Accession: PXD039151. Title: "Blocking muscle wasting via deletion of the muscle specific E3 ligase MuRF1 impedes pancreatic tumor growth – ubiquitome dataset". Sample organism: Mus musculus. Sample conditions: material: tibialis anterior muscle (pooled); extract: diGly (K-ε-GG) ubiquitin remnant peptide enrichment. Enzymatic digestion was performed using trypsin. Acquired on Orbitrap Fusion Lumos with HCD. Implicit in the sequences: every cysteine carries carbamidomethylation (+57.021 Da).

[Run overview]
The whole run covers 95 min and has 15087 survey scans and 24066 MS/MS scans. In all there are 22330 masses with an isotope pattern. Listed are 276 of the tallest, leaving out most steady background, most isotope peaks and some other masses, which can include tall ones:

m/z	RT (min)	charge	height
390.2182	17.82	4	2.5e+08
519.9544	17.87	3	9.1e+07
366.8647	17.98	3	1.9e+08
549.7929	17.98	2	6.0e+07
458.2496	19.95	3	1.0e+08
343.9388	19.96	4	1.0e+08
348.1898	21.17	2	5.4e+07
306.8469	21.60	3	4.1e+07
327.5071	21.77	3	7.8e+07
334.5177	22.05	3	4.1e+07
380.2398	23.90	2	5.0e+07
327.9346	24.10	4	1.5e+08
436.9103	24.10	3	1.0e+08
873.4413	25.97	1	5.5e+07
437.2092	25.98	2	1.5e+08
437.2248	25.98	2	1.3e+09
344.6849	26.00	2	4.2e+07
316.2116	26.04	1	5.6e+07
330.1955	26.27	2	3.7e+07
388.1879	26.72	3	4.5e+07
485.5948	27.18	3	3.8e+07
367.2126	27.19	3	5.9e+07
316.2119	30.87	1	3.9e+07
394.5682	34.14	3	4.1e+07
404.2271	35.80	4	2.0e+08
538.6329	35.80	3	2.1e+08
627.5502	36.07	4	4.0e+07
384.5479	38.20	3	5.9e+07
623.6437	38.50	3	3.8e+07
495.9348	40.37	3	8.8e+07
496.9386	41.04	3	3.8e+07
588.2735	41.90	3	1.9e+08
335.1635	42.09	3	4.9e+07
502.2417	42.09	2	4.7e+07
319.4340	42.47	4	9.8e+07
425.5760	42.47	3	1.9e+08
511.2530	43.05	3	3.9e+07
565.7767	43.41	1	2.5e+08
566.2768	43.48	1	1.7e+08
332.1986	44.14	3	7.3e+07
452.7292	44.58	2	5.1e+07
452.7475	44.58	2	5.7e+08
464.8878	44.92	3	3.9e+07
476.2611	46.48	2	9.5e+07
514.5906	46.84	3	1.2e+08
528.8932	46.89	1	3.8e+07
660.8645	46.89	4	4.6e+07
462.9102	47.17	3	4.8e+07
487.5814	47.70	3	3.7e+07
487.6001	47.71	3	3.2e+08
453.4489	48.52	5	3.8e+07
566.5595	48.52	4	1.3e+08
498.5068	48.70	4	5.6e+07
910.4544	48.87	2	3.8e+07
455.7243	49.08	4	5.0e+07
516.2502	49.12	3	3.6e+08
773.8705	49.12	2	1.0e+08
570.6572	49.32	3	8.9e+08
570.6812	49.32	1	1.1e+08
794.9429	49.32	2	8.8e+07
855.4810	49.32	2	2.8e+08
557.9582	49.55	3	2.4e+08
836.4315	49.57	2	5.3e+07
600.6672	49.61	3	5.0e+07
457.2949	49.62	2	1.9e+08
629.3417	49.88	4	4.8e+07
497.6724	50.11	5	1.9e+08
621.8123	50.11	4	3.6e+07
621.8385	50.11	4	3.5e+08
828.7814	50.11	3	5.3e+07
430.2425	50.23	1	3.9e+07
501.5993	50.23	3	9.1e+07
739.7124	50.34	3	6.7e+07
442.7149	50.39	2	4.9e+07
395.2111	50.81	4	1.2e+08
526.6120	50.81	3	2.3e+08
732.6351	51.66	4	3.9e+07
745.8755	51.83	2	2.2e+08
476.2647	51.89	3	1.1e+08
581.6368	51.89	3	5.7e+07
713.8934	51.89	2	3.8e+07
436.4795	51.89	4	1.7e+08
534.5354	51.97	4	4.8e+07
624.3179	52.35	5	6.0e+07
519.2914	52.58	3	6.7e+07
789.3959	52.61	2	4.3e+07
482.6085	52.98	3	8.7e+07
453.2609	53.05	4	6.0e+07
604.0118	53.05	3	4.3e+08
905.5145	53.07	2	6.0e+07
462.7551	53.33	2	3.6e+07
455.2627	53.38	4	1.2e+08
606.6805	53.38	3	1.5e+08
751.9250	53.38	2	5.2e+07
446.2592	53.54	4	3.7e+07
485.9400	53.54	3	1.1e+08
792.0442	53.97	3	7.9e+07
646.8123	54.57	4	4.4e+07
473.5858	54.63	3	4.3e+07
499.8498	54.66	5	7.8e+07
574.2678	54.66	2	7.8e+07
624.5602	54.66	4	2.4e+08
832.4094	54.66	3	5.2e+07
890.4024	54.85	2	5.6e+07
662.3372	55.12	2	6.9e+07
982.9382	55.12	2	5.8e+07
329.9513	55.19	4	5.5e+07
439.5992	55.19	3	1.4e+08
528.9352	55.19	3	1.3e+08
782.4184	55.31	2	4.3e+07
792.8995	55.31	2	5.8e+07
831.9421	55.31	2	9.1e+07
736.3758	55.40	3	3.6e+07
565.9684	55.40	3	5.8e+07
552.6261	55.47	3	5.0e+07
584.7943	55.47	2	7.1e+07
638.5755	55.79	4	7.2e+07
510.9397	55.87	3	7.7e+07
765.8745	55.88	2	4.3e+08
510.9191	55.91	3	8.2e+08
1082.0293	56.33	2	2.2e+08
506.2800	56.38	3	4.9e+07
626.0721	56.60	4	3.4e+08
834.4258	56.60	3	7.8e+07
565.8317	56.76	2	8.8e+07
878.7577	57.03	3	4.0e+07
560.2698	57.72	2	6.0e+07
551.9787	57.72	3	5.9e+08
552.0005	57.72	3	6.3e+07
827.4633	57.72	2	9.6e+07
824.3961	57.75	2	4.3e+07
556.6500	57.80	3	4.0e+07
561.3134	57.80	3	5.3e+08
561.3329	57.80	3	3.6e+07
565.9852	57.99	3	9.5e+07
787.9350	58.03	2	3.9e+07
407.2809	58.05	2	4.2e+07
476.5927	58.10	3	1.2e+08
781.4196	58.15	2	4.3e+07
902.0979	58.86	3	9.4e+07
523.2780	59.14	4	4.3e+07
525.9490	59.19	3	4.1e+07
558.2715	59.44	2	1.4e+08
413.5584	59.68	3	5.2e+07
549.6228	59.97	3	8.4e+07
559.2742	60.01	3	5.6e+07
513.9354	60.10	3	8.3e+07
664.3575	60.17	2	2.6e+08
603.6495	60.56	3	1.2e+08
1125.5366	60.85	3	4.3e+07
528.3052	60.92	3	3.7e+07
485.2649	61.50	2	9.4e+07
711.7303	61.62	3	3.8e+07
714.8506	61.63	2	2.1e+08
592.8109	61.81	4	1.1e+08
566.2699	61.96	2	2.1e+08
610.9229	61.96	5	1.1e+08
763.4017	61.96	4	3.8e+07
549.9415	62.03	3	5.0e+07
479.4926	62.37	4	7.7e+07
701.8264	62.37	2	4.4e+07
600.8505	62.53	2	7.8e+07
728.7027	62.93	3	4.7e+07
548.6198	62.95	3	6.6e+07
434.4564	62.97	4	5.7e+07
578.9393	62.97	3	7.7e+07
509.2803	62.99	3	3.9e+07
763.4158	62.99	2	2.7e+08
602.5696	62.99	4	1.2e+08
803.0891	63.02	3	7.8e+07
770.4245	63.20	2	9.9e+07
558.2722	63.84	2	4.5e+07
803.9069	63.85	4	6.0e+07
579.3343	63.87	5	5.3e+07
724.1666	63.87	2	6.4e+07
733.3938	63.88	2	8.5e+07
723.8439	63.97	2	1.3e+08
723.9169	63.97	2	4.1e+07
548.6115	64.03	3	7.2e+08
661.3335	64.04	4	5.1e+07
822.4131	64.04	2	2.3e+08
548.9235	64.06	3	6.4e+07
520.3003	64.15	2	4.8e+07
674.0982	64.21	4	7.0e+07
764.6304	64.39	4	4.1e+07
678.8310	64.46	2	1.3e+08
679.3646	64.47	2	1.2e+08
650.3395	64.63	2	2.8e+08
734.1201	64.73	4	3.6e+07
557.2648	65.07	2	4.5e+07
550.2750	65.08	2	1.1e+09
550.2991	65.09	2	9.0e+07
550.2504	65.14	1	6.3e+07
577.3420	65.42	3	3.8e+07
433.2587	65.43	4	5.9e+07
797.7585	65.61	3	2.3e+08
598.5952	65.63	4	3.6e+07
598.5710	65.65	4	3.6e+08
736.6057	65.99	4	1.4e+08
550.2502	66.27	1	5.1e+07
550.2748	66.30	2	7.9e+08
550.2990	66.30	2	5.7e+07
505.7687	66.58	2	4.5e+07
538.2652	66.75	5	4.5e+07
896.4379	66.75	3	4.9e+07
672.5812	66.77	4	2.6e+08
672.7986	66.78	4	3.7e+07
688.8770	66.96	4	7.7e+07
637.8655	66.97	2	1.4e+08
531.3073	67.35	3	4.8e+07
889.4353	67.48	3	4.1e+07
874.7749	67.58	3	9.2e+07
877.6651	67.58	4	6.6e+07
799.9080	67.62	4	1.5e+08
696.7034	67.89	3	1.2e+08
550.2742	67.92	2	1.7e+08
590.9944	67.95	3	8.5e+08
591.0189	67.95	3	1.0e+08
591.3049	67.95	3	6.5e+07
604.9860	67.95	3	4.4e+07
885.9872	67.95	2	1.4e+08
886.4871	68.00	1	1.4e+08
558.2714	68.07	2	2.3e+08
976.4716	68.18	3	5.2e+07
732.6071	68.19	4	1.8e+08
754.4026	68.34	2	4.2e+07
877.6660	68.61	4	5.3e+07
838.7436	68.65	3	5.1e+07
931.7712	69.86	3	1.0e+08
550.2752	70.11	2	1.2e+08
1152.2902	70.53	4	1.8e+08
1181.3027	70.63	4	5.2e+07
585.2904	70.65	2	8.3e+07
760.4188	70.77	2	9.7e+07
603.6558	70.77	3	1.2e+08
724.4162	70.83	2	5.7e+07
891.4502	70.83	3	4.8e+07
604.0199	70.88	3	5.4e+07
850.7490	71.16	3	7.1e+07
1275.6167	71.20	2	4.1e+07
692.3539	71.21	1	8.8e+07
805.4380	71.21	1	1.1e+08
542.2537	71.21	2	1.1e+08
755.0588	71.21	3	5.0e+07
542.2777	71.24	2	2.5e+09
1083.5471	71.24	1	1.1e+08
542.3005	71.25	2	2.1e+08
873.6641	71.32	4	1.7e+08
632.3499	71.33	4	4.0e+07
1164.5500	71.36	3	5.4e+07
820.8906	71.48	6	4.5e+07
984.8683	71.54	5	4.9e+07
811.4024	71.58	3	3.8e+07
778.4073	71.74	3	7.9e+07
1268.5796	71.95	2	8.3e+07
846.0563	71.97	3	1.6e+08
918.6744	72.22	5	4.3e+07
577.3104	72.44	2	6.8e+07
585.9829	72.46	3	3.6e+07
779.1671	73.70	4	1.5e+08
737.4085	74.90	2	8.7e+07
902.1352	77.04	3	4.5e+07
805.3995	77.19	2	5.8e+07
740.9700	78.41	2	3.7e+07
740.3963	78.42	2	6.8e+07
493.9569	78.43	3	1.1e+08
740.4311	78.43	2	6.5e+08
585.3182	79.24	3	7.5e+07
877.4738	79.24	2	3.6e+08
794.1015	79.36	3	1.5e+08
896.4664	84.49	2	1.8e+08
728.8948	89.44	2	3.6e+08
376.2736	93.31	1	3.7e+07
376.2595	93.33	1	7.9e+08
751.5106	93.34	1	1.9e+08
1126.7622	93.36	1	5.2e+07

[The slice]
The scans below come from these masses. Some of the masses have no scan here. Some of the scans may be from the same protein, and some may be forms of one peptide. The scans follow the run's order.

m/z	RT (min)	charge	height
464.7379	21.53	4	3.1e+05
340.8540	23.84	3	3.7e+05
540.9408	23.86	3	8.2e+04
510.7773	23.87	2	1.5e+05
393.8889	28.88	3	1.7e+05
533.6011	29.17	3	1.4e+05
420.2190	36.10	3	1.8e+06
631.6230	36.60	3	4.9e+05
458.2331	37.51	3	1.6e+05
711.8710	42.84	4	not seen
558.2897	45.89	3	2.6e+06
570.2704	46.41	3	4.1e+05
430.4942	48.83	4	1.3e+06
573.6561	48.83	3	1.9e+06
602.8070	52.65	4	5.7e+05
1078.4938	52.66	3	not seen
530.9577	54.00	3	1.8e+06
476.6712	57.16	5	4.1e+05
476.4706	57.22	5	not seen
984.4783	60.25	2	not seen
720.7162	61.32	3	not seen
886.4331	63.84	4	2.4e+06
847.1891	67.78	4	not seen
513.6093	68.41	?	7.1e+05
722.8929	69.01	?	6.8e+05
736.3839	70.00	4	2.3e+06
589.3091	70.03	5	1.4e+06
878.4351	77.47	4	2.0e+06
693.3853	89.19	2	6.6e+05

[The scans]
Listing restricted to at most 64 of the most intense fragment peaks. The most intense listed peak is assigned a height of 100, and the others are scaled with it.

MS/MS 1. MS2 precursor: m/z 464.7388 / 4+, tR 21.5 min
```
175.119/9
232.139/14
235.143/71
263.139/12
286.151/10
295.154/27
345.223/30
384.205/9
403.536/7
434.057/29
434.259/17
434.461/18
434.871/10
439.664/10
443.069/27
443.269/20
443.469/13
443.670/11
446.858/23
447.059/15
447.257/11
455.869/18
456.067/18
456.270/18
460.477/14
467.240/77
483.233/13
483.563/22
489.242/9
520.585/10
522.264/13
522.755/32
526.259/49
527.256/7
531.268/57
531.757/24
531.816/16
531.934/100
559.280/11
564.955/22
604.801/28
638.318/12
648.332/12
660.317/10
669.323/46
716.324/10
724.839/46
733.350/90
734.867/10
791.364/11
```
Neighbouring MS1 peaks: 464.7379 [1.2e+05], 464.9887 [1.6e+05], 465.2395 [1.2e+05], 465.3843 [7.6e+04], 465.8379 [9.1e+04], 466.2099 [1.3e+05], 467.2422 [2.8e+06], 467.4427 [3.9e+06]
Leading candidate: YVKQEFQSKEERER (confident, 99%)
From: Titin (Ttn, A2ASS6)
Explained peaks:
y1 175.12
a2 235.14
b2 263.14
y2-H2O 286.15
y4(2+) 295.15
y9(3+) 403.54
p-NH3(4+) 460.48
y7(2+) 467.24
y11(3+) 489.24
y8-H2O(2+) 522.26
y8-NH3(2+) 522.76
y8(2+) 531.27
y12(3+) 531.93
y13(3+) 564.96
y9(2+) 604.80
b5 648.33
y10-H2O(2+) 660.32
y10(2+) 669.32
y11-NH3(2+) 724.84
y11(2+) 733.35

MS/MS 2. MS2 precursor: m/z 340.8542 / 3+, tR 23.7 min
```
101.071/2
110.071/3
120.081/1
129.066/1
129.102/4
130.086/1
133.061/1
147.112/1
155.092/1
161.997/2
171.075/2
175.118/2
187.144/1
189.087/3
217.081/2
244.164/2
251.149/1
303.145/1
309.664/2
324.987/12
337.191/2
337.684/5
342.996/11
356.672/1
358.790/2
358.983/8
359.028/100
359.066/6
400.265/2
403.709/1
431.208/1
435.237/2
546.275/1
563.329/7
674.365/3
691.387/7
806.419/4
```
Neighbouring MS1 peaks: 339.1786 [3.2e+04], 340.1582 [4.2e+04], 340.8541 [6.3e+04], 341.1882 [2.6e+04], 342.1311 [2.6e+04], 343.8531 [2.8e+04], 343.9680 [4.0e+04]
Leading candidate: ITDQYRPK (confident, 99%)
From: Titin (Ttn, A2ASS6)
Explained peaks:
imm(Q) 101.07
y1-H2O 129.10
y1-NH3 130.09
y1 147.11
a2 187.14
y2 244.16
y5-NH3(2+) 337.68
y3 400.27
y6(2+) 403.71
y4 563.33
y5-NH3 674.37
y5 691.39
y6 806.42

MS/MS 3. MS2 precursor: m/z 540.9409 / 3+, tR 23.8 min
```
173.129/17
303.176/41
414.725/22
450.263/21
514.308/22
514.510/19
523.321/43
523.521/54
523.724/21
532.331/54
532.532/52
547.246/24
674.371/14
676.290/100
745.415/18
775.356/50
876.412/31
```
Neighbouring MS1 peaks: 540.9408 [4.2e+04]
Leading candidate: RFK(gg)QATVEEDQR (confident, 99%)
From: Titin (Ttn, A2ASS6)
Explained peaks:
y2 303.18
b6-H2O(2+) 414.73
y4 547.25
b4 674.37
y5 676.29
b5 745.42
y6 775.36
y7 876.41

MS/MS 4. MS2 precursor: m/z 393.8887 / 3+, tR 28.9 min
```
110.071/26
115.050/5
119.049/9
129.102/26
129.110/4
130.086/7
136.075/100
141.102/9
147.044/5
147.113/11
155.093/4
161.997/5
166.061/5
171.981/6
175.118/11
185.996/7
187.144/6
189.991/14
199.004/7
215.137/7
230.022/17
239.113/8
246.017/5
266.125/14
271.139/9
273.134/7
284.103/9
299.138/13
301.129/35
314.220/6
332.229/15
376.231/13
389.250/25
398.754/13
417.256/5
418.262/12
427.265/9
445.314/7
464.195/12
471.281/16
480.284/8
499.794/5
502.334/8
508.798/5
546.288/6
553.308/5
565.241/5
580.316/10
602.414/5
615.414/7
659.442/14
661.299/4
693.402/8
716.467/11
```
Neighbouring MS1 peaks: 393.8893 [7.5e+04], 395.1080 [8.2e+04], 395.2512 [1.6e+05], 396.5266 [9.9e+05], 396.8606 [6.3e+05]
Leading candidate: YYHTLIK(gg)K (confident, 99%)
From: Titin (Ttn, A2ASS6)
Explained peaks:
imm(H) 110.07
y1-H2O 129.10
y1-NH3 130.09
imm(Y) 136.08
y1 147.11
TL-CO internal 187.14
TL internal 215.14
HT internal 239.11
YH-CO internal 273.13
a2 299.14
YH internal 301.13
y2 389.25
y6-H2O(2+) 418.26
y6(2+) 427.27
b3 464.20
y7-H2O(2+) 499.79
y3 502.33
y7(2+) 508.80
b4 565.24
y4 615.41
y5 716.47

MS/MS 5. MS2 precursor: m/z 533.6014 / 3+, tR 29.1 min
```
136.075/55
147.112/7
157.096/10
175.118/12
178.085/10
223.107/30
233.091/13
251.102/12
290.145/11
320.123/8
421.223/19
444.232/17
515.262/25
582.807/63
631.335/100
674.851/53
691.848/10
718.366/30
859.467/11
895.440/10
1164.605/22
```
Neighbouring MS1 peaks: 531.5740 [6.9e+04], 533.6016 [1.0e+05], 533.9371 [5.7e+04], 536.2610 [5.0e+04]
Leading candidate: YSSPPAHVK(gg)VEDR (confident, 99%)
From: Titin (Ttn, A2ASS6)
Explained peaks:
imm(Y) 136.08
y1 175.12
a2 223.11
b2-H2O 233.09
b2 251.10
y2 290.15
b3-H2O 320.12
y6-H2O(2+) 421.22
y9(2+) 582.81
y10(2+) 631.34
y11(2+) 674.85
y12(2+) 718.37
y6 859.47
y9 1164.61

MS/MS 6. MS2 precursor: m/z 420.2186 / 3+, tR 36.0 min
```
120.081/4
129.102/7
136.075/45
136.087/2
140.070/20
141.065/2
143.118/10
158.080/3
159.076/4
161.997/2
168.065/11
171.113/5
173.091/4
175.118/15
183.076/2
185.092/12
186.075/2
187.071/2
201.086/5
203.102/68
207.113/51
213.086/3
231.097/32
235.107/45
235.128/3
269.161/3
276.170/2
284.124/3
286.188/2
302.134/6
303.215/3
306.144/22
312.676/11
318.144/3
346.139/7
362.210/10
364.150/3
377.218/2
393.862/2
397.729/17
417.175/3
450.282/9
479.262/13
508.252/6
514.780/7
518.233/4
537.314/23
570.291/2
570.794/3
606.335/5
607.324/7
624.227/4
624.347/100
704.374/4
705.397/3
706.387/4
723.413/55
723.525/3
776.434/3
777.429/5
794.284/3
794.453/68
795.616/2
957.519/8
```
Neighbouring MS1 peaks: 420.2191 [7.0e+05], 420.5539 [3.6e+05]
Leading candidate: TEAYAVSSFKR (confident, 99%)
From: Titin (Ttn, A2ASS6)
Explained peaks:
imm(F) 120.08
imm(Y) 136.08
AV-CO internal 143.12
AV internal 171.11
EA-CO internal 173.09
y1 175.12
EA-H2O internal 183.08
EA internal 201.09
a2 203.10
AY-CO internal 207.11
b2-H2O 213.09
b2 231.10
AY internal 235.11
y4(2+) 269.16
FK internal 276.17
b3-H2O 284.12
y2-NH3 286.19
b3 302.13
y2 303.22
AYA internal 306.14
y5(2+) 312.68
EAY-H2O internal 346.14
y6(2+) 362.21
EAY internal 364.15
y7(2+) 397.73
y3 450.28
y8(2+) 479.26
y9(2+) 514.78
y4 537.31
y10-H2O(2+) 570.29
y10-NH3(2+) 570.79
y5-H2O 606.34
y5-NH3 607.32
y5 624.35
y6-H2O 705.40
y6-NH3 706.39
y6 723.41
y7-H2O 776.43
y7-NH3 777.43
y7 794.45
y8 957.52

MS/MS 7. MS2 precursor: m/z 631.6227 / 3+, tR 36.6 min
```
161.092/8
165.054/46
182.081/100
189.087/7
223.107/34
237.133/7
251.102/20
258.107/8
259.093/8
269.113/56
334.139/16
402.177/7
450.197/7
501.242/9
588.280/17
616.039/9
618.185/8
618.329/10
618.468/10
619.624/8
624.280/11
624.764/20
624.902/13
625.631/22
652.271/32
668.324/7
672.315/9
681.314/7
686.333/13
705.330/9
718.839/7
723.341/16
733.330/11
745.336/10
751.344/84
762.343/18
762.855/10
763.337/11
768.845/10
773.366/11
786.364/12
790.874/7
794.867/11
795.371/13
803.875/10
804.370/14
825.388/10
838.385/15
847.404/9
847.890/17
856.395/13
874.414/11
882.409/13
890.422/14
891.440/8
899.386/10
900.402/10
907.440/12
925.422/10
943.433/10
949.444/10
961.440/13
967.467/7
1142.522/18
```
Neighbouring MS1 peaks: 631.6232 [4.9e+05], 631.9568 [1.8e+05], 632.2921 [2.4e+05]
Leading candidate: YSTYHVPTKEETSTSY (confident, 99%)
From: Titin (Ttn, A2ASS6)
Explained peaks:
ST-CO internal 161.09
y1 182.08
ST internal 189.09
a2 223.11
HV internal 237.13
b2 251.10
EE internal 259.09
y2 269.11
b3-H2O 334.14
TYH internal 402.18
TYHV internal 501.24
a5 624.28
b5 652.27
y12-NH3(2+) 681.31
PTKEET internal 686.33
b12(2+) 718.84
a6 723.34
b6-H2O 733.33
b6 751.34
y13-NH3(2+) 762.86
b14-H2O(2+) 803.88
b14-NH3(2+) 804.37
b15-NH3(2+) 847.89
b15(2+) 856.40
b8 949.44
y10 1142.52

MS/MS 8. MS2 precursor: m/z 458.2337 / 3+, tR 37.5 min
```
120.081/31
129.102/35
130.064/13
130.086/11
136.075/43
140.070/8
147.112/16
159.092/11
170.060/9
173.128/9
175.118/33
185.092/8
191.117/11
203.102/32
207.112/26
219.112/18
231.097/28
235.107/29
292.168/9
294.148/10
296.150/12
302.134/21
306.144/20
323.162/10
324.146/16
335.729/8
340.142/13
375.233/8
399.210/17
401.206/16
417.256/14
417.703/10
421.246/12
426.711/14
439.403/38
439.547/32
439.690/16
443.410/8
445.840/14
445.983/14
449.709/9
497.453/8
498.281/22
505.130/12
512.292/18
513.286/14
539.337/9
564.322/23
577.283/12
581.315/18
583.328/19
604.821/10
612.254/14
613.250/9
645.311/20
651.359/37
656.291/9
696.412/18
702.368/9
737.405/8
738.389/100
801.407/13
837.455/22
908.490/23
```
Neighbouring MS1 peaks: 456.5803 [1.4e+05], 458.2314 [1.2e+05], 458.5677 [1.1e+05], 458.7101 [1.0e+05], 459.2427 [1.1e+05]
Compared with scan 6, this peptide measures about 114.05 Da heavier. Shared peaks include scan 6's b2, b3 and y1. Moved by the same mass: that scan's y2 to 417.26, y3 to 564.32, y4 to 651.36, y5 to 738.39, y6 to 837.46.
Leading candidate: TEAYAVSSFK(gg)R (confident, 99%)
From: Titin (Ttn, A2ASS6)
Explained peaks:
imm(F) 120.08
imm(Y) 136.08
y1 175.12
a2 203.10
b2 231.10
b3 302.13
AYA internal 306.14
y2 417.26
y3 564.32
y4 651.36
y5 738.39
y6 837.46
y7 908.49

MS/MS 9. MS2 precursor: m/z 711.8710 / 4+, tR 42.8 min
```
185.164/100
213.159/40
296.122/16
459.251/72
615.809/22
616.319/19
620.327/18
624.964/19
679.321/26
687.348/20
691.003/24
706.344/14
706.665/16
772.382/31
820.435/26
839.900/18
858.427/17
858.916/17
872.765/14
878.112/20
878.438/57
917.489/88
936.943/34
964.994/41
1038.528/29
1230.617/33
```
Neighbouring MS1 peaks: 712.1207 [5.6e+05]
Leading candidate: VIAENK(gg)FGLSKPSEPSEPTVTKEDK (probable, 90%)
From: Titin (Ttn, A2ASS6)
Explained peaks:
a2 185.16
b2 213.16
y8(2+) 459.25
y11(2+) 615.81
y5 620.33
y14(2+) 772.38
y7 820.44
y23(3+) 878.11
y8 917.49
y18(2+) 964.99
y19(2+) 1038.53
y11 1230.62

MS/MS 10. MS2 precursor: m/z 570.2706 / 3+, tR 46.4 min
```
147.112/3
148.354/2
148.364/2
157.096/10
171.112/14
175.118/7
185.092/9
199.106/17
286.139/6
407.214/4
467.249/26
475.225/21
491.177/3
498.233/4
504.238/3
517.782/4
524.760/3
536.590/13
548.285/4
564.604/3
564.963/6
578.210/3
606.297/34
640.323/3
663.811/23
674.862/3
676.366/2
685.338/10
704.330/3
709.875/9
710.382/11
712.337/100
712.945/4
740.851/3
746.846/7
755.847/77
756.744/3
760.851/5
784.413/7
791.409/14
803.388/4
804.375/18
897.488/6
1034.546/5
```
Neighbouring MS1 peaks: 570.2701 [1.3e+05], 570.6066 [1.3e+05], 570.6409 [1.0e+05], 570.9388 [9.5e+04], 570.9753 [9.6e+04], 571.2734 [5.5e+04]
Leading candidate: TPSPDYDLYYYRR (confident, 99%)
From: Titin (Ttn, A2ASS6)
Explained peaks:
PS-CO internal 157.10
a2 171.11
y1 175.12
PS internal 185.09
b2 199.11
b3 286.14
y6(2+) 467.25
y10(3+) 475.23
PDYD internal 491.18
y11(3+) 504.24
y7(2+) 524.76
y12(3+) 536.59
p-NH3(3+) 564.60
y8(2+) 606.30
y4-NH3 640.32
y9(2+) 663.81
y10(2+) 712.34
y11-H2O(2+) 746.85
y11(2+) 755.85
y5-NH3 803.39
y12(2+) 804.38
Probable second peptide in the scan: KYAAELHLVHWNTK (3+), giving y1 147.11, b6 676.37, y5 685.34, y6 784.41, y7 897.49, y8 1034.55

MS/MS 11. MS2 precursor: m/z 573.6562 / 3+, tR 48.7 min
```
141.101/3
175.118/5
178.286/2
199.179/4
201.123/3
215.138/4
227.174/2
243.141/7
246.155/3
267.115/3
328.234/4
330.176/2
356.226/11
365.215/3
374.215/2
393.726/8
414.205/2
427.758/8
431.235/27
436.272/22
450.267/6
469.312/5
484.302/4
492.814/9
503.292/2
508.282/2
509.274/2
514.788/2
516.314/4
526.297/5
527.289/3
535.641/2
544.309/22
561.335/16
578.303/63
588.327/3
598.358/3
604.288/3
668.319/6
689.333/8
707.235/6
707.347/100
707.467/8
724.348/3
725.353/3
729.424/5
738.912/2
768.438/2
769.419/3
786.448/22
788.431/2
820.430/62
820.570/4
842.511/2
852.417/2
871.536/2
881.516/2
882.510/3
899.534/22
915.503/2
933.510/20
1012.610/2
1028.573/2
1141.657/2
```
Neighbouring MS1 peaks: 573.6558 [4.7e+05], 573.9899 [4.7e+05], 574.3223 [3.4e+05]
Leading candidate: KNSTIK(gg)IIEFGQAR (confident, 99%)
From: Titin (Ttn, A2ASS6)
Explained peaks:
y1 175.12
II-CO internal 199.18
TI internal 215.14
II internal 227.17
b2 243.14
y2 246.16
IK(gg)-CO internal 328.23
b3 330.18
IK(gg) internal 356.23
y3 374.22
b6(2+) 393.73
b4-NH3 414.21
y4 431.24
b7(2+) 450.27
IK(gg)I internal 469.31
a5 516.31
b5-H2O 526.30
b5-NH3 527.29
b5 544.31
y5 578.30
y9(2+) 588.33
K(gg)IIE internal 598.36
y6-H2O 689.33
y6 707.35
y12(2+) 738.91
b6-H2O 768.44
b6-NH3 769.42
b6 786.45
y7 820.43
a7 871.54
b7-H2O 881.52
b7-NH3 882.51
b7 899.53
y8-H2O 915.50
y8 933.51
b8 1012.61
b9 1141.66

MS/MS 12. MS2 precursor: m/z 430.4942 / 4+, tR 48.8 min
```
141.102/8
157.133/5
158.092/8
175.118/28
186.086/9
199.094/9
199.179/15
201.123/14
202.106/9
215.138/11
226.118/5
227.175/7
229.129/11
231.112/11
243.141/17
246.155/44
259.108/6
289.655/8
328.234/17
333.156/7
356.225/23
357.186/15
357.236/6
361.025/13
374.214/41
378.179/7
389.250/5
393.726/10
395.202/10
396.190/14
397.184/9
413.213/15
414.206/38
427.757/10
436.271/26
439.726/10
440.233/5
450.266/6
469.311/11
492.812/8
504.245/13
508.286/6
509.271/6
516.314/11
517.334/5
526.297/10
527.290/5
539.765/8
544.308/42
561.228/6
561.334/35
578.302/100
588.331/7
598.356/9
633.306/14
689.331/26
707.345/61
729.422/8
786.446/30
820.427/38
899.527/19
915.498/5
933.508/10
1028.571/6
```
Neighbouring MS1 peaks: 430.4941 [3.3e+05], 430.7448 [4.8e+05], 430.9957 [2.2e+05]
Same neutral mass as scan 11, at another charge and at about the same time. The peaks in common include that scan's y1, y2, y3, y5, y6, y7, y8 and y9(2+).
Leading candidate: KNSTIK(gg)IIEFGQAR (confident, 99%)
From: Titin (Ttn, A2ASS6)
Explained peaks:
y1-NH3 158.09
y1 175.12
GQ internal 186.09
II-CO internal 199.18
TI internal 215.14
b2-NH3 226.12
II internal 227.18
y2-NH3 229.13
b2 243.14
y2 246.16
y5(2+) 289.66
IK(gg)-CO internal 328.23
FGQ internal 333.16
IK(gg) internal 356.23
y3-NH3 357.19
y3 374.21
b6(2+) 393.73
b4-H2O 413.21
b7(2+) 450.27
IK(gg)I internal 469.31
a5 516.31
b5-H2O 526.30
b5 544.31
y5 578.30
y9(2+) 588.33
K(gg)IIE internal 598.36
y6-H2O 689.33
y6 707.35
b6 786.45
y7 820.43
b7 899.53
y8-H2O 915.50
y8 933.51

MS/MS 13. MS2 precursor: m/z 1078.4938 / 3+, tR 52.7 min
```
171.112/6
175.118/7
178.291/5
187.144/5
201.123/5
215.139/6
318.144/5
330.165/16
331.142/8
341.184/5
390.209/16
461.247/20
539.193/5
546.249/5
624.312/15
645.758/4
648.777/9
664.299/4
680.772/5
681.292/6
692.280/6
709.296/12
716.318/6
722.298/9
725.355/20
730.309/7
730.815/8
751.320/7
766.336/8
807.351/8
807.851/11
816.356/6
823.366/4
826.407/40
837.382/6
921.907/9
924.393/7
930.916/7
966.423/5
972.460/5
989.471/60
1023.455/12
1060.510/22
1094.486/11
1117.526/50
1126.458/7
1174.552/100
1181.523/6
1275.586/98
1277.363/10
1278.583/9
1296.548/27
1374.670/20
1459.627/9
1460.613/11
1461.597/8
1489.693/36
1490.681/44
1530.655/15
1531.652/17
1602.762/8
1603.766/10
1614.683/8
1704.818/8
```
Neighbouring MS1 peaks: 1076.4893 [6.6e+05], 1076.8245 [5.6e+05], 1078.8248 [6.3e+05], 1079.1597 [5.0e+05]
Leading candidate: AVCTNYKGEASDYATLDVTGGAYTTYASQR (confident, 99%)
From: Titin (Ttn, A2ASS6)
Explained peaks:
b2 171.11
y1 175.12
TL-CO internal 187.14
VT internal 201.12
TL internal 215.14
TLD internal 330.17
b3 331.14
y3 390.21
y4 461.25
CTNY internal 539.19
y5 624.31
b12(2+) 648.78
b6-NH3 692.28
b6 709.30
y6 725.36
b13(2+) 730.31
b13(2+) iso1 730.82
b15-H2O(2+) 807.35
b15-NH3(2+) 807.85
b15(2+) 816.36
y7 826.41
b7 837.38
b17-NH3(2+) 921.91
y8 989.47
b9 1023.46
y9 1060.51
b10 1094.49
y10 1117.53
y11 1174.55
b11 1181.52
y12 1275.59
b12 1296.55
y13 1374.67
b13 1459.63
y14 1489.69
b14 1530.66
b14 iso1 1531.65
y15 1602.76
y15 iso1 1603.77
b15-NH3 1614.68

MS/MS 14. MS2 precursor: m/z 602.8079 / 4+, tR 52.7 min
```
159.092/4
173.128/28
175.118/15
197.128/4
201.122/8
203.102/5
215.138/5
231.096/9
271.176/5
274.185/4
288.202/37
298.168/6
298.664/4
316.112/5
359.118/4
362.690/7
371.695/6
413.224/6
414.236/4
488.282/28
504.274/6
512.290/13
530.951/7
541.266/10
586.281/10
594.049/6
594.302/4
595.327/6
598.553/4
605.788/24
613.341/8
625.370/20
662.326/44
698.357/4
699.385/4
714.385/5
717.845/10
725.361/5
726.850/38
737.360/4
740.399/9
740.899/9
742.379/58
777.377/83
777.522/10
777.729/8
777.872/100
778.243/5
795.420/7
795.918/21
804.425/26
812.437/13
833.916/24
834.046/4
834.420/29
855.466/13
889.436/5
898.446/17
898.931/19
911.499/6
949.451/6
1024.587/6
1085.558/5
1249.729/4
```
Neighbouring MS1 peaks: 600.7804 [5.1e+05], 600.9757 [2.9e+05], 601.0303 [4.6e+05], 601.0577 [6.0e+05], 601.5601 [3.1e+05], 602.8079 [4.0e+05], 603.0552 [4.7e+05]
Leading candidate: QRQVTEITEIEEEYEISRR (confident, 99%)
From: Titin (Ttn, A2ASS6)
Explained peaks:
VT-CO internal 173.13
y1 175.12
IT-H2O internal 197.13
VT internal 201.12
TE-CO internal 203.10
IT internal 215.14
TE internal 231.10
b5-H2O(2+) 298.17
b5-NH3(2+) 298.66
b6-H2O(2+) 362.69
b6(2+) 371.70
b3 413.22
b4 512.29
y8(2+) 541.27
b5-H2O 595.33
p-NH3(4+) 598.55
y9(2+) 605.79
b5 613.34
y10(2+) 662.33
a6 714.39
y11-H2O(2+) 717.85
b6-NH3 725.36
y11(2+) 726.85
b6 742.38
y12(2+) 777.38
y12(2+) iso1 777.87
y13(2+) 833.92
y13(2+) iso1 834.42
b7 855.47
y14-H2O(2+) 889.44
b9 1085.56

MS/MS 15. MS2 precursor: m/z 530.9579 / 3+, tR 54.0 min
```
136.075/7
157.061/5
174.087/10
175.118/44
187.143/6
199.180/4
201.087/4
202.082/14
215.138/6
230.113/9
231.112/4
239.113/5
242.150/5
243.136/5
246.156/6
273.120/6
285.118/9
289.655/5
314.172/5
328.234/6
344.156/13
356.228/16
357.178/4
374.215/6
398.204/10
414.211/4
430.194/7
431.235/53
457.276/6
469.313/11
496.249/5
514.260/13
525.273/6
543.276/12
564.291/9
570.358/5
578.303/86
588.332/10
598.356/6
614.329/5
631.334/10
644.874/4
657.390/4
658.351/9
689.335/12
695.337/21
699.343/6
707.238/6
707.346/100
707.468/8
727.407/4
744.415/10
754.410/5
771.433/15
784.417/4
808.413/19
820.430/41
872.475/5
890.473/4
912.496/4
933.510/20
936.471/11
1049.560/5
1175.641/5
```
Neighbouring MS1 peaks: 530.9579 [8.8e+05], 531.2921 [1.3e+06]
Compared with scan 11, this peptide measures about 128.09 Da lighter. Shared peaks include that scan's y2, y3, y4, y5, y6, y7, y8 and y9(2+). Moved by the same mass: scan 11's b3 to 202.08 (b2 here), b6 to 658.35 (b5 here), b7 to 771.43 (b6 here).
Leading candidate: NSTIK(gg)IIEFGQAR (confident, 99%)
From: Titin (Ttn, A2ASS6)
Explained peaks:
a2 174.09
y1 175.12
TI-CO internal 187.14
b2 202.08
TI internal 215.14
IE internal 243.14
y2 246.16
b3-H2O 285.12
y5(2+) 289.66
IK(gg)-CO internal 328.23
IK(gg) internal 356.23
y3 374.22
b4-H2O 398.20
y4-NH3 414.21
y4 431.24
TIK(gg) internal 457.28
IK(gg)I internal 469.31
TIK(gg)I internal 570.36
y5 578.30
y9(2+) 588.33
K(gg)IIE internal 598.36
y10(2+) 644.87
b5 658.35
y6-H2O 689.34
y6 707.35
b6-NH3 754.41
b6 771.43
y7 820.43
y8 933.51
y9 1175.64

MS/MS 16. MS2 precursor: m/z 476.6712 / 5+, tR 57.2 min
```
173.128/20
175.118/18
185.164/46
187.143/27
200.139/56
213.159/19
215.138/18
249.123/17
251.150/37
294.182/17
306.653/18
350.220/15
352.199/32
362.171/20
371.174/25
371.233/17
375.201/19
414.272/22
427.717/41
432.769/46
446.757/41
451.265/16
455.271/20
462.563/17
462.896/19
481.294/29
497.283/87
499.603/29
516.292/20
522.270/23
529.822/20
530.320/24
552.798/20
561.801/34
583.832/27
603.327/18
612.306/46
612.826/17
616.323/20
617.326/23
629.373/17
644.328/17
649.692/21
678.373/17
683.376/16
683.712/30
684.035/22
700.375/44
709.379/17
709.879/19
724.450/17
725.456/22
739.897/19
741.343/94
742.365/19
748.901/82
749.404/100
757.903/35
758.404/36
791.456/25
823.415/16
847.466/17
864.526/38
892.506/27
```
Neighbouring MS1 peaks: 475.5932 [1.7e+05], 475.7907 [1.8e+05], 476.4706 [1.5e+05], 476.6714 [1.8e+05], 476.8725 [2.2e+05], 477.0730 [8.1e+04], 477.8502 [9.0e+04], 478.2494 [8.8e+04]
Leading candidate: AKLTVTLHPPPTETTLRPMFK via the M+1 peak (confident, 99%)
From: Titin (Ttn, A2ASS6)
Explained peaks:
LT-CO internal 187.14
b2 200.14
LT internal 215.14
LH internal 251.15
y2 294.18
TLH internal 352.20
b4 414.27
b8(2+) 432.77
y7(2+) 446.76
VTLH internal 451.27
b9(2+) 481.29
y8(2+) 497.28
y4 522.27
b10(2+) 529.82
b10(2+) iso1 530.32
y9-H2O(2+) 552.80
y9(2+) 561.80
y10-H2O(2+) 603.33
y5 678.37
y12-H2O(2+) 700.38
y12(2+) 709.38
y12(2+) iso1 709.88
y13-H2O(2+) 748.90
y13-NH3(2+) 749.40
y13(2+) 757.90
y13(2+) iso1 758.40
y6 791.46
b8 864.53
y7 892.51

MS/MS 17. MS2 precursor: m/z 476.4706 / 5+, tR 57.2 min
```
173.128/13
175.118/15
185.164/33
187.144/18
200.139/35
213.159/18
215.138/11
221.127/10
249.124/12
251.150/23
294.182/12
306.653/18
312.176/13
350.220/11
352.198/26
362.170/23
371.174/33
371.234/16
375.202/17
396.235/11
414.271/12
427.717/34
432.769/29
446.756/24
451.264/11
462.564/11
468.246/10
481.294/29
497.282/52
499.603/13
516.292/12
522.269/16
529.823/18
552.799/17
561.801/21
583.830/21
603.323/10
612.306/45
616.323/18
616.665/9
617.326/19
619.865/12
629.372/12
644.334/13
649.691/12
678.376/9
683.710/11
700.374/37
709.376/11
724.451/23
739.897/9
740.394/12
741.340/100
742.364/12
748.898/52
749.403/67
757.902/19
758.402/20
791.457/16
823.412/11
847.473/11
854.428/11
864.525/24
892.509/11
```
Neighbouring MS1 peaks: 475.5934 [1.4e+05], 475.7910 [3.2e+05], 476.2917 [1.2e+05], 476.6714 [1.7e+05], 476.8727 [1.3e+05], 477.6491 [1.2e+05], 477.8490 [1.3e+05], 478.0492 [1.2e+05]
Leading candidate: AKLTVTLHPPPTETTLRPMFK (confident, 99%)
From: Titin (Ttn, A2ASS6)
Explained peaks:
LT-CO internal 187.14
b2 200.14
LT internal 215.14
LH internal 251.15
y2 294.18
TLH internal 352.20
y6(2+) 396.24
b4 414.27
b8(2+) 432.77
y7(2+) 446.76
VTLH internal 451.26
b9(2+) 481.29
y8(2+) 497.28
y4 522.27
b10(2+) 529.82
y9-H2O(2+) 552.80
y9(2+) 561.80
y10-H2O(2+) 603.32
b12-H2O(2+) 619.87
y5 678.38
y12-H2O(2+) 700.37
y12(2+) 709.38
y13-H2O(2+) 748.90
y13-NH3(2+) 749.40
y13(2+) 757.90
y13(2+) iso1 758.40
y6 791.46
b8 864.53
y7 892.51

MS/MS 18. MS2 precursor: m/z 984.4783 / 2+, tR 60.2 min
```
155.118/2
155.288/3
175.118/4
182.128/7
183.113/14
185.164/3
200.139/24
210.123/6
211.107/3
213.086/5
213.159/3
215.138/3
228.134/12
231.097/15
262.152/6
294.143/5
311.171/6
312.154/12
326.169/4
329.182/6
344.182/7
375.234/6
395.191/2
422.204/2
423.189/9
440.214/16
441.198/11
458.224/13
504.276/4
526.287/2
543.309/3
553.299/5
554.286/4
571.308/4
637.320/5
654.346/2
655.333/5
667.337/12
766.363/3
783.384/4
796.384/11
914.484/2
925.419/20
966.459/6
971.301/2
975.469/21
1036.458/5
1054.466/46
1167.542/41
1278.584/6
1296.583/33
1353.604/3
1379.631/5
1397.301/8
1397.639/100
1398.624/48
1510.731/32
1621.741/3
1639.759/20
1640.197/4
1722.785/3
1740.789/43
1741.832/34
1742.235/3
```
Leading candidate: QVTEITEIEEEYEISR (confident, 99%)
From: Titin (Ttn, A2ASS6)
Explained peaks:
y1 175.12
a2 200.14
b2-H2O 210.12
b2-NH3 211.11
TE-H2O internal 213.09
IT internal 215.14
b2 228.13
TE internal 231.10
y2 262.15
b3-H2O 311.17
b3-NH3 312.15
TEI-H2O internal 326.17
b3 329.18
TEI internal 344.18
y3 375.23
b4-H2O 440.21
b4-NH3 441.20
b4 458.22
y4 504.28
a5 543.31
b5-H2O 553.30
b5-NH3 554.29
b5 571.31
b6-H2O 654.35
b6-NH3 655.33
y5 667.34
b7-H2O 783.38
y6 796.38
b8 914.48
y7 925.42
p-H2O(2+) 975.47
y8-H2O 1036.46
y8 1054.47
y9 1167.54
y10-H2O 1278.58
y10 1296.58
y11-H2O 1379.63
y11 1397.64
y12 1510.73
y13-H2O 1621.74
y13 1639.76
y14-H2O 1722.79
y14 1740.79

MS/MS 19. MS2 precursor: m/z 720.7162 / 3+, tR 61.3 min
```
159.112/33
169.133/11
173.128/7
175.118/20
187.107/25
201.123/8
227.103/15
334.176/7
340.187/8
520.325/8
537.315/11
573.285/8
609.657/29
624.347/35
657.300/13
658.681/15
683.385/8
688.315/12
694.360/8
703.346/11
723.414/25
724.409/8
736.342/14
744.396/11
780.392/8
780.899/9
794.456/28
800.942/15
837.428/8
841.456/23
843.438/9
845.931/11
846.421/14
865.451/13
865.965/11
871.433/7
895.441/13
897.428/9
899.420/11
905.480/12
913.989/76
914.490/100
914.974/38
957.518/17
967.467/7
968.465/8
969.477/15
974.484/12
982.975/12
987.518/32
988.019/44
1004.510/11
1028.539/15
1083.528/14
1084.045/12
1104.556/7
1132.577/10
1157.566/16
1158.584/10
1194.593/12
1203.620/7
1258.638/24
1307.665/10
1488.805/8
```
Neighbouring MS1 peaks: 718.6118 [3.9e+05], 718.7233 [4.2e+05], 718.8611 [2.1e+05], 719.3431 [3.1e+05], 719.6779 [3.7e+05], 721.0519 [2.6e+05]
Compared with scan 6, the neutral mass is about 901.49 Da heavier. Recurring here: that scan's y1, y4, y5, y6, y7 and y8. Moved by the same mass: that scan's b2 to 1132.58 (b10 here), b3 to 1203.62 (b11 here).
Leading candidate: SVFPELTKTEAYAVSSFKR (confident, 99%)
From: Titin (Ttn, A2ASS6)
Explained peaks:
a2 159.11
y1 175.12
b2 187.11
b3 334.18
PEL internal 340.19
y4 537.32
y16(3+) 609.66
y5 624.35
y17(3+) 658.68
y6 723.41
y13(2+) 744.40
y7 794.46
y14(2+) 800.94
y15(2+) 865.45
y16-NH3(2+) 905.48
y16(2+) 913.99
y16(2+) iso1 914.49
y8 957.52
y17(2+) 987.52
y17(2+) iso1 988.02
y9 1028.54
b10 1132.58
b11 1203.62
y11 1258.64

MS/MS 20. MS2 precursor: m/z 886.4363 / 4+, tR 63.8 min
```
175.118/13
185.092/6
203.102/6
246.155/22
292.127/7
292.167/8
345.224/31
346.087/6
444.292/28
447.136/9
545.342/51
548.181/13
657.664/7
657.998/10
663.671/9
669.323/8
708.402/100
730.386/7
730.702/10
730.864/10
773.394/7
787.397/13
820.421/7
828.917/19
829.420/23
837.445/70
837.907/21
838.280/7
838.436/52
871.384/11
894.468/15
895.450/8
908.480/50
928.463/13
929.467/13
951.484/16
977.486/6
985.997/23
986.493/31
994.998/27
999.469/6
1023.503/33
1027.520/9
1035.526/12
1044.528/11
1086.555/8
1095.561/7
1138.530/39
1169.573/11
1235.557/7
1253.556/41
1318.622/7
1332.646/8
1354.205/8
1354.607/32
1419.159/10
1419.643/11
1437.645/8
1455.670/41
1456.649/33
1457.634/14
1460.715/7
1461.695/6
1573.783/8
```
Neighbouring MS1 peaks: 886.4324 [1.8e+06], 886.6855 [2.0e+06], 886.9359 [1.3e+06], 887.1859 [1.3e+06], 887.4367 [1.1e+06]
Leading candidate: KYTFESDKGLYQLTINSVTTDDDAEYTVVAR (confident, 99%)
From: Titin (Ttn, A2ASS6)
Explained peaks:
y1 175.12
TT-H2O internal 185.09
TT internal 203.10
y2 246.16
YQ internal 292.13
b2 292.17
y3 345.22
DDD internal 346.09
y4 444.29
TDDD internal 447.14
y5 545.34
b17(3+) 663.67
b5 669.32
y6 708.40
b19(3+) 730.39
b12(2+) 730.86
b13(2+) 787.40
y7-NH3 820.42
b14-H2O(2+) 828.92
b14-NH3(2+) 829.42
y7 837.45
b14(2+) 837.91
b7 871.38
b15(2+) 894.47
y8 908.48
b16(2+) 951.48
b17-H2O(2+) 986.00
b17-NH3(2+) 986.49
b17(2+) 995.00
b8 999.47
y9 1023.50
b18-H2O(2+) 1035.53
b18(2+) 1044.53
b19-NH3(2+) 1086.56
y10 1138.53
b10 1169.57
y11-H2O 1235.56
y11 1253.56
b11 1332.65
y12 1354.61
y13-H2O 1437.65
y13 1455.67
b12 1460.72
b13 1573.78

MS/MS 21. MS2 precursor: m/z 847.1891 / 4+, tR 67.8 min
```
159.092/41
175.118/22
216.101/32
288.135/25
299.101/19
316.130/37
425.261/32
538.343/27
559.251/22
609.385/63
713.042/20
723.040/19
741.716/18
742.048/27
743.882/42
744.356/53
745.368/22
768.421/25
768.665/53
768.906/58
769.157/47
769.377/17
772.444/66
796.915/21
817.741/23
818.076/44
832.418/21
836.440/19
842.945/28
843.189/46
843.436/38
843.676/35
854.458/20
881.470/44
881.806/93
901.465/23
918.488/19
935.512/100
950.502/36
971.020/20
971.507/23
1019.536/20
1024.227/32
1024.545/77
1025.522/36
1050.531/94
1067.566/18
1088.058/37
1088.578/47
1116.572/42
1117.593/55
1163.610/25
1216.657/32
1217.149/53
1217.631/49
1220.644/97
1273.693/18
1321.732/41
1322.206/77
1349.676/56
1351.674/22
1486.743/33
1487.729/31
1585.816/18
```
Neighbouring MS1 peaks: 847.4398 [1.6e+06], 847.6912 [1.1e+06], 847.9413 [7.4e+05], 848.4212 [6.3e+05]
Leading candidate: WEKDGQPLSLGPHIEIVHEGLDYYALHIR (confident, 99%)
From: Titin (Ttn, A2ASS6)
Explained peaks:
imm(W) 159.09
y1 175.12
a2 288.14
b2 316.13
y3 425.26
y4 538.34
b4 559.25
y5 609.39
b20(3+) 741.72
b20(3+) iso1 742.05
y12(2+) 743.88
y6 772.44
b22(3+) 817.74
b22(3+) iso1 818.08
p-NH3(4+) 842.95
p-NH3(4+) iso1 843.19
p-NH3(4+) iso2 843.44
y23(3+) 881.47
y23(3+) iso1 881.81
y7-NH3 918.49
y7 935.51
b17(2+) 950.50
y16(2+) 971.02
y27(3+) 1024.23
y8 1050.53
y18(2+) 1088.06
y19(2+) 1116.57
y9 1163.61
y21(2+) 1216.66
y21(2+) iso1 1217.15
y10 1220.64
y23(2+) 1321.73
y11 1349.68
y12 1486.74
y13 1585.82

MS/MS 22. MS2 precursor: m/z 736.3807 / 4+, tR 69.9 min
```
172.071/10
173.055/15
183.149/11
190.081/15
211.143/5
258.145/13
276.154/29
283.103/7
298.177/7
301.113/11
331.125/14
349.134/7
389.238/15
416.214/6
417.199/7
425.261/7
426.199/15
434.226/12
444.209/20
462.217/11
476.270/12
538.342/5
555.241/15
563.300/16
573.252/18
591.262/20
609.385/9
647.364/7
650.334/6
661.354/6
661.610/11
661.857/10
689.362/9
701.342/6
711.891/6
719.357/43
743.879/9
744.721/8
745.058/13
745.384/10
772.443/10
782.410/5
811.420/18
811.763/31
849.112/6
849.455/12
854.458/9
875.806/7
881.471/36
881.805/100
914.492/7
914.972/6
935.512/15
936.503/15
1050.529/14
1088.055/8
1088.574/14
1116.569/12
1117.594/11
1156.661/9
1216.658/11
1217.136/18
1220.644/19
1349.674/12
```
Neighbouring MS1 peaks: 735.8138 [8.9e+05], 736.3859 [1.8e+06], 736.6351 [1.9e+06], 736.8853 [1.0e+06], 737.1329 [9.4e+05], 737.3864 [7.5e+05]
Compared with scan 21, this peptide measures about 443.23 Da lighter. Recurring here: that scan's y8, y10, y11, y12(2+), y18(2+), y19(2+), y21(2+) and y23(3+).
Leading candidate: DGQPLSLGPHIEIVHEGLDYYALHIR (probable, 90%)
From: Titin (Ttn, A2ASS6)
Explained peaks:
b2 173.06
SLG internal 258.15
b3-H2O 283.10
PLS internal 298.18
b3 301.11
y3 425.26
y4 538.34
LDYY internal 555.24
y5 609.39
y23(4+) 661.35
y23(4+) iso1 661.61
y23(4+) iso2 661.86
y12(2+) 743.88
y19(3+) 744.72
y19(3+) iso1 745.06
y6 772.44
y20(3+) 782.41
y21(3+) 811.42
y22(3+) 849.11
y23(3+) 881.47
y23(3+) iso1 881.81
y7 935.51
y8 1050.53
y18(2+) 1088.06
y19(2+) 1116.57
y21(2+) 1216.66
y10 1220.64
y11 1349.67

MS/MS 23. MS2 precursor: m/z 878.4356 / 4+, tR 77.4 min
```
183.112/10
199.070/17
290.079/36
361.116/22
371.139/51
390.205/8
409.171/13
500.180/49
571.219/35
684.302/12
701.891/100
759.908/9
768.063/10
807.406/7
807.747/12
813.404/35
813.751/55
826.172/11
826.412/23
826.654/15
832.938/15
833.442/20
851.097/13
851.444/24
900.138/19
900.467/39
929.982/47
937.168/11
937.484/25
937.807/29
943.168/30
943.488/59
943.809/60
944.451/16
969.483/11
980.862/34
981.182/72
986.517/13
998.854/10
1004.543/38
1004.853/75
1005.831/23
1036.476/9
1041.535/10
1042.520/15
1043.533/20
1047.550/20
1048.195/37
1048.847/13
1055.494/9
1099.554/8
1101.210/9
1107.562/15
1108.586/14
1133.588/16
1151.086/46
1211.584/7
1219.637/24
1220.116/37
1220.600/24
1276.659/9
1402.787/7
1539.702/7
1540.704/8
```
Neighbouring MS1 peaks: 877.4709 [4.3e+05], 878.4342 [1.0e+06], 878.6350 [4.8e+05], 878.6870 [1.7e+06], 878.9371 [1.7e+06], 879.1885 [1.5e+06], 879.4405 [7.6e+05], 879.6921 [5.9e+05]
Leading candidate: (pyro)-QVCEALEFLHSQNIGHFDIRPENIIYQTR (confident, 99%)
From: Titin (Ttn, A2ASS6)
Explained peaks:
a2 183.11
CEA internal 361.12
b3 371.14
b4 500.18
b5 571.22
b6 684.30
y11(2+) 701.89
y20(3+) 813.40
y13(2+) 832.94
y13(2+) iso1 833.44
y21(3+) 851.10
y22(3+) 900.14
y22(3+) iso1 900.47
y15(2+) 929.98
b24(3+) 944.45
y24(3+) 980.86
y16(2+) 986.52
y17(2+) 1043.53
y26(3+) 1047.55
b9-H2O 1055.49
y18(2+) 1107.56
y9 1133.59
y19(2+) 1151.09
y20(2+) 1219.64
y11 1402.79
b13 1539.70
b13 iso1 1540.70

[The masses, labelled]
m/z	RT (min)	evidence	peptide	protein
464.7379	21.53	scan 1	YVKQEFQSKEERER	Ttn
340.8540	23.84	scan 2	ITDQYRPK	Ttn
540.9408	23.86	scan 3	RFK(gg)QATVEEDQR	Ttn
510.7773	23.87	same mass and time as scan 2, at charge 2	ITDQYRPK	Ttn
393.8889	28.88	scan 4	YYHTLIK(gg)K	Ttn
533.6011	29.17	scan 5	YSSPPAHVK(gg)VEDR	Ttn
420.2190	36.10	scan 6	TEAYAVSSFKR	Ttn
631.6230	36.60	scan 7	YSTYHVPTKEETSTSY	Ttn
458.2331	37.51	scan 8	TEAYAVSSFK(gg)R	Ttn
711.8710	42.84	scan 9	VIAENK(gg)FGLSKPSEPSEPTVTKEDK	Ttn
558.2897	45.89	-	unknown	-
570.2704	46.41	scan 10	TPSPDYDLYYYRR	Ttn
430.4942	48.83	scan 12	KNSTIK(gg)IIEFGQAR	Ttn
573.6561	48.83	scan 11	KNSTIK(gg)IIEFGQAR	Ttn
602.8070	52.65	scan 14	QRQVTEITEIEEEYEISRR	Ttn
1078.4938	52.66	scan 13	AVCTNYKGEASDYATLDVTGGAYTTYASQR	Ttn
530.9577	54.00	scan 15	NSTIK(gg)IIEFGQAR	Ttn
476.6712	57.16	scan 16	AKLTVTLHPPPTETTLRPMFK via the M+1 peak	Ttn
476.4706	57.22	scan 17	AKLTVTLHPPPTETTLRPMFK	Ttn
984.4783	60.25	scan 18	QVTEITEIEEEYEISR	Ttn
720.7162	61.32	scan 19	SVFPELTKTEAYAVSSFKR	Ttn
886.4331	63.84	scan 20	KYTFESDKGLYQLTINSVTTDDDAEYTVVAR	Ttn
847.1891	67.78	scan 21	WEKDGQPLSLGPHIEIVHEGLDYYALHIR	Ttn
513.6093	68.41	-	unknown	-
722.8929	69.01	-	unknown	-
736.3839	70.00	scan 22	DGQPLSLGPHIEIVHEGLDYYALHIR	Ttn
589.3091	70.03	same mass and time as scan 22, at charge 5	DGQPLSLGPHIEIVHEGLDYYALHIR	Ttn
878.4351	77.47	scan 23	(pyro)-QVCEALEFLHSQNIGHFDIRPENIIYQTR	Ttn
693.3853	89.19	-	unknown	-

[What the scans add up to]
- Scans 1, 2, 3, 4, 5, 6, 7, 8, 9, 10, 11, 12, 13, 14, 15, 16, 17, 18, 19, 20, 21, 22 and 23: 20 peptides of Titin (Ttn, A2ASS6). These scans cover residues 32983-33007, 33143-33185, 33314-33321, 33526-33556, 33566-33586, 33616-33644, 33678-33691, 33767-33778, 33831-33838, 33859-33871, 33931-33943, 33949-33964, 34027-34045, 34235-34264 and 34272-34290 of its 35213 residues.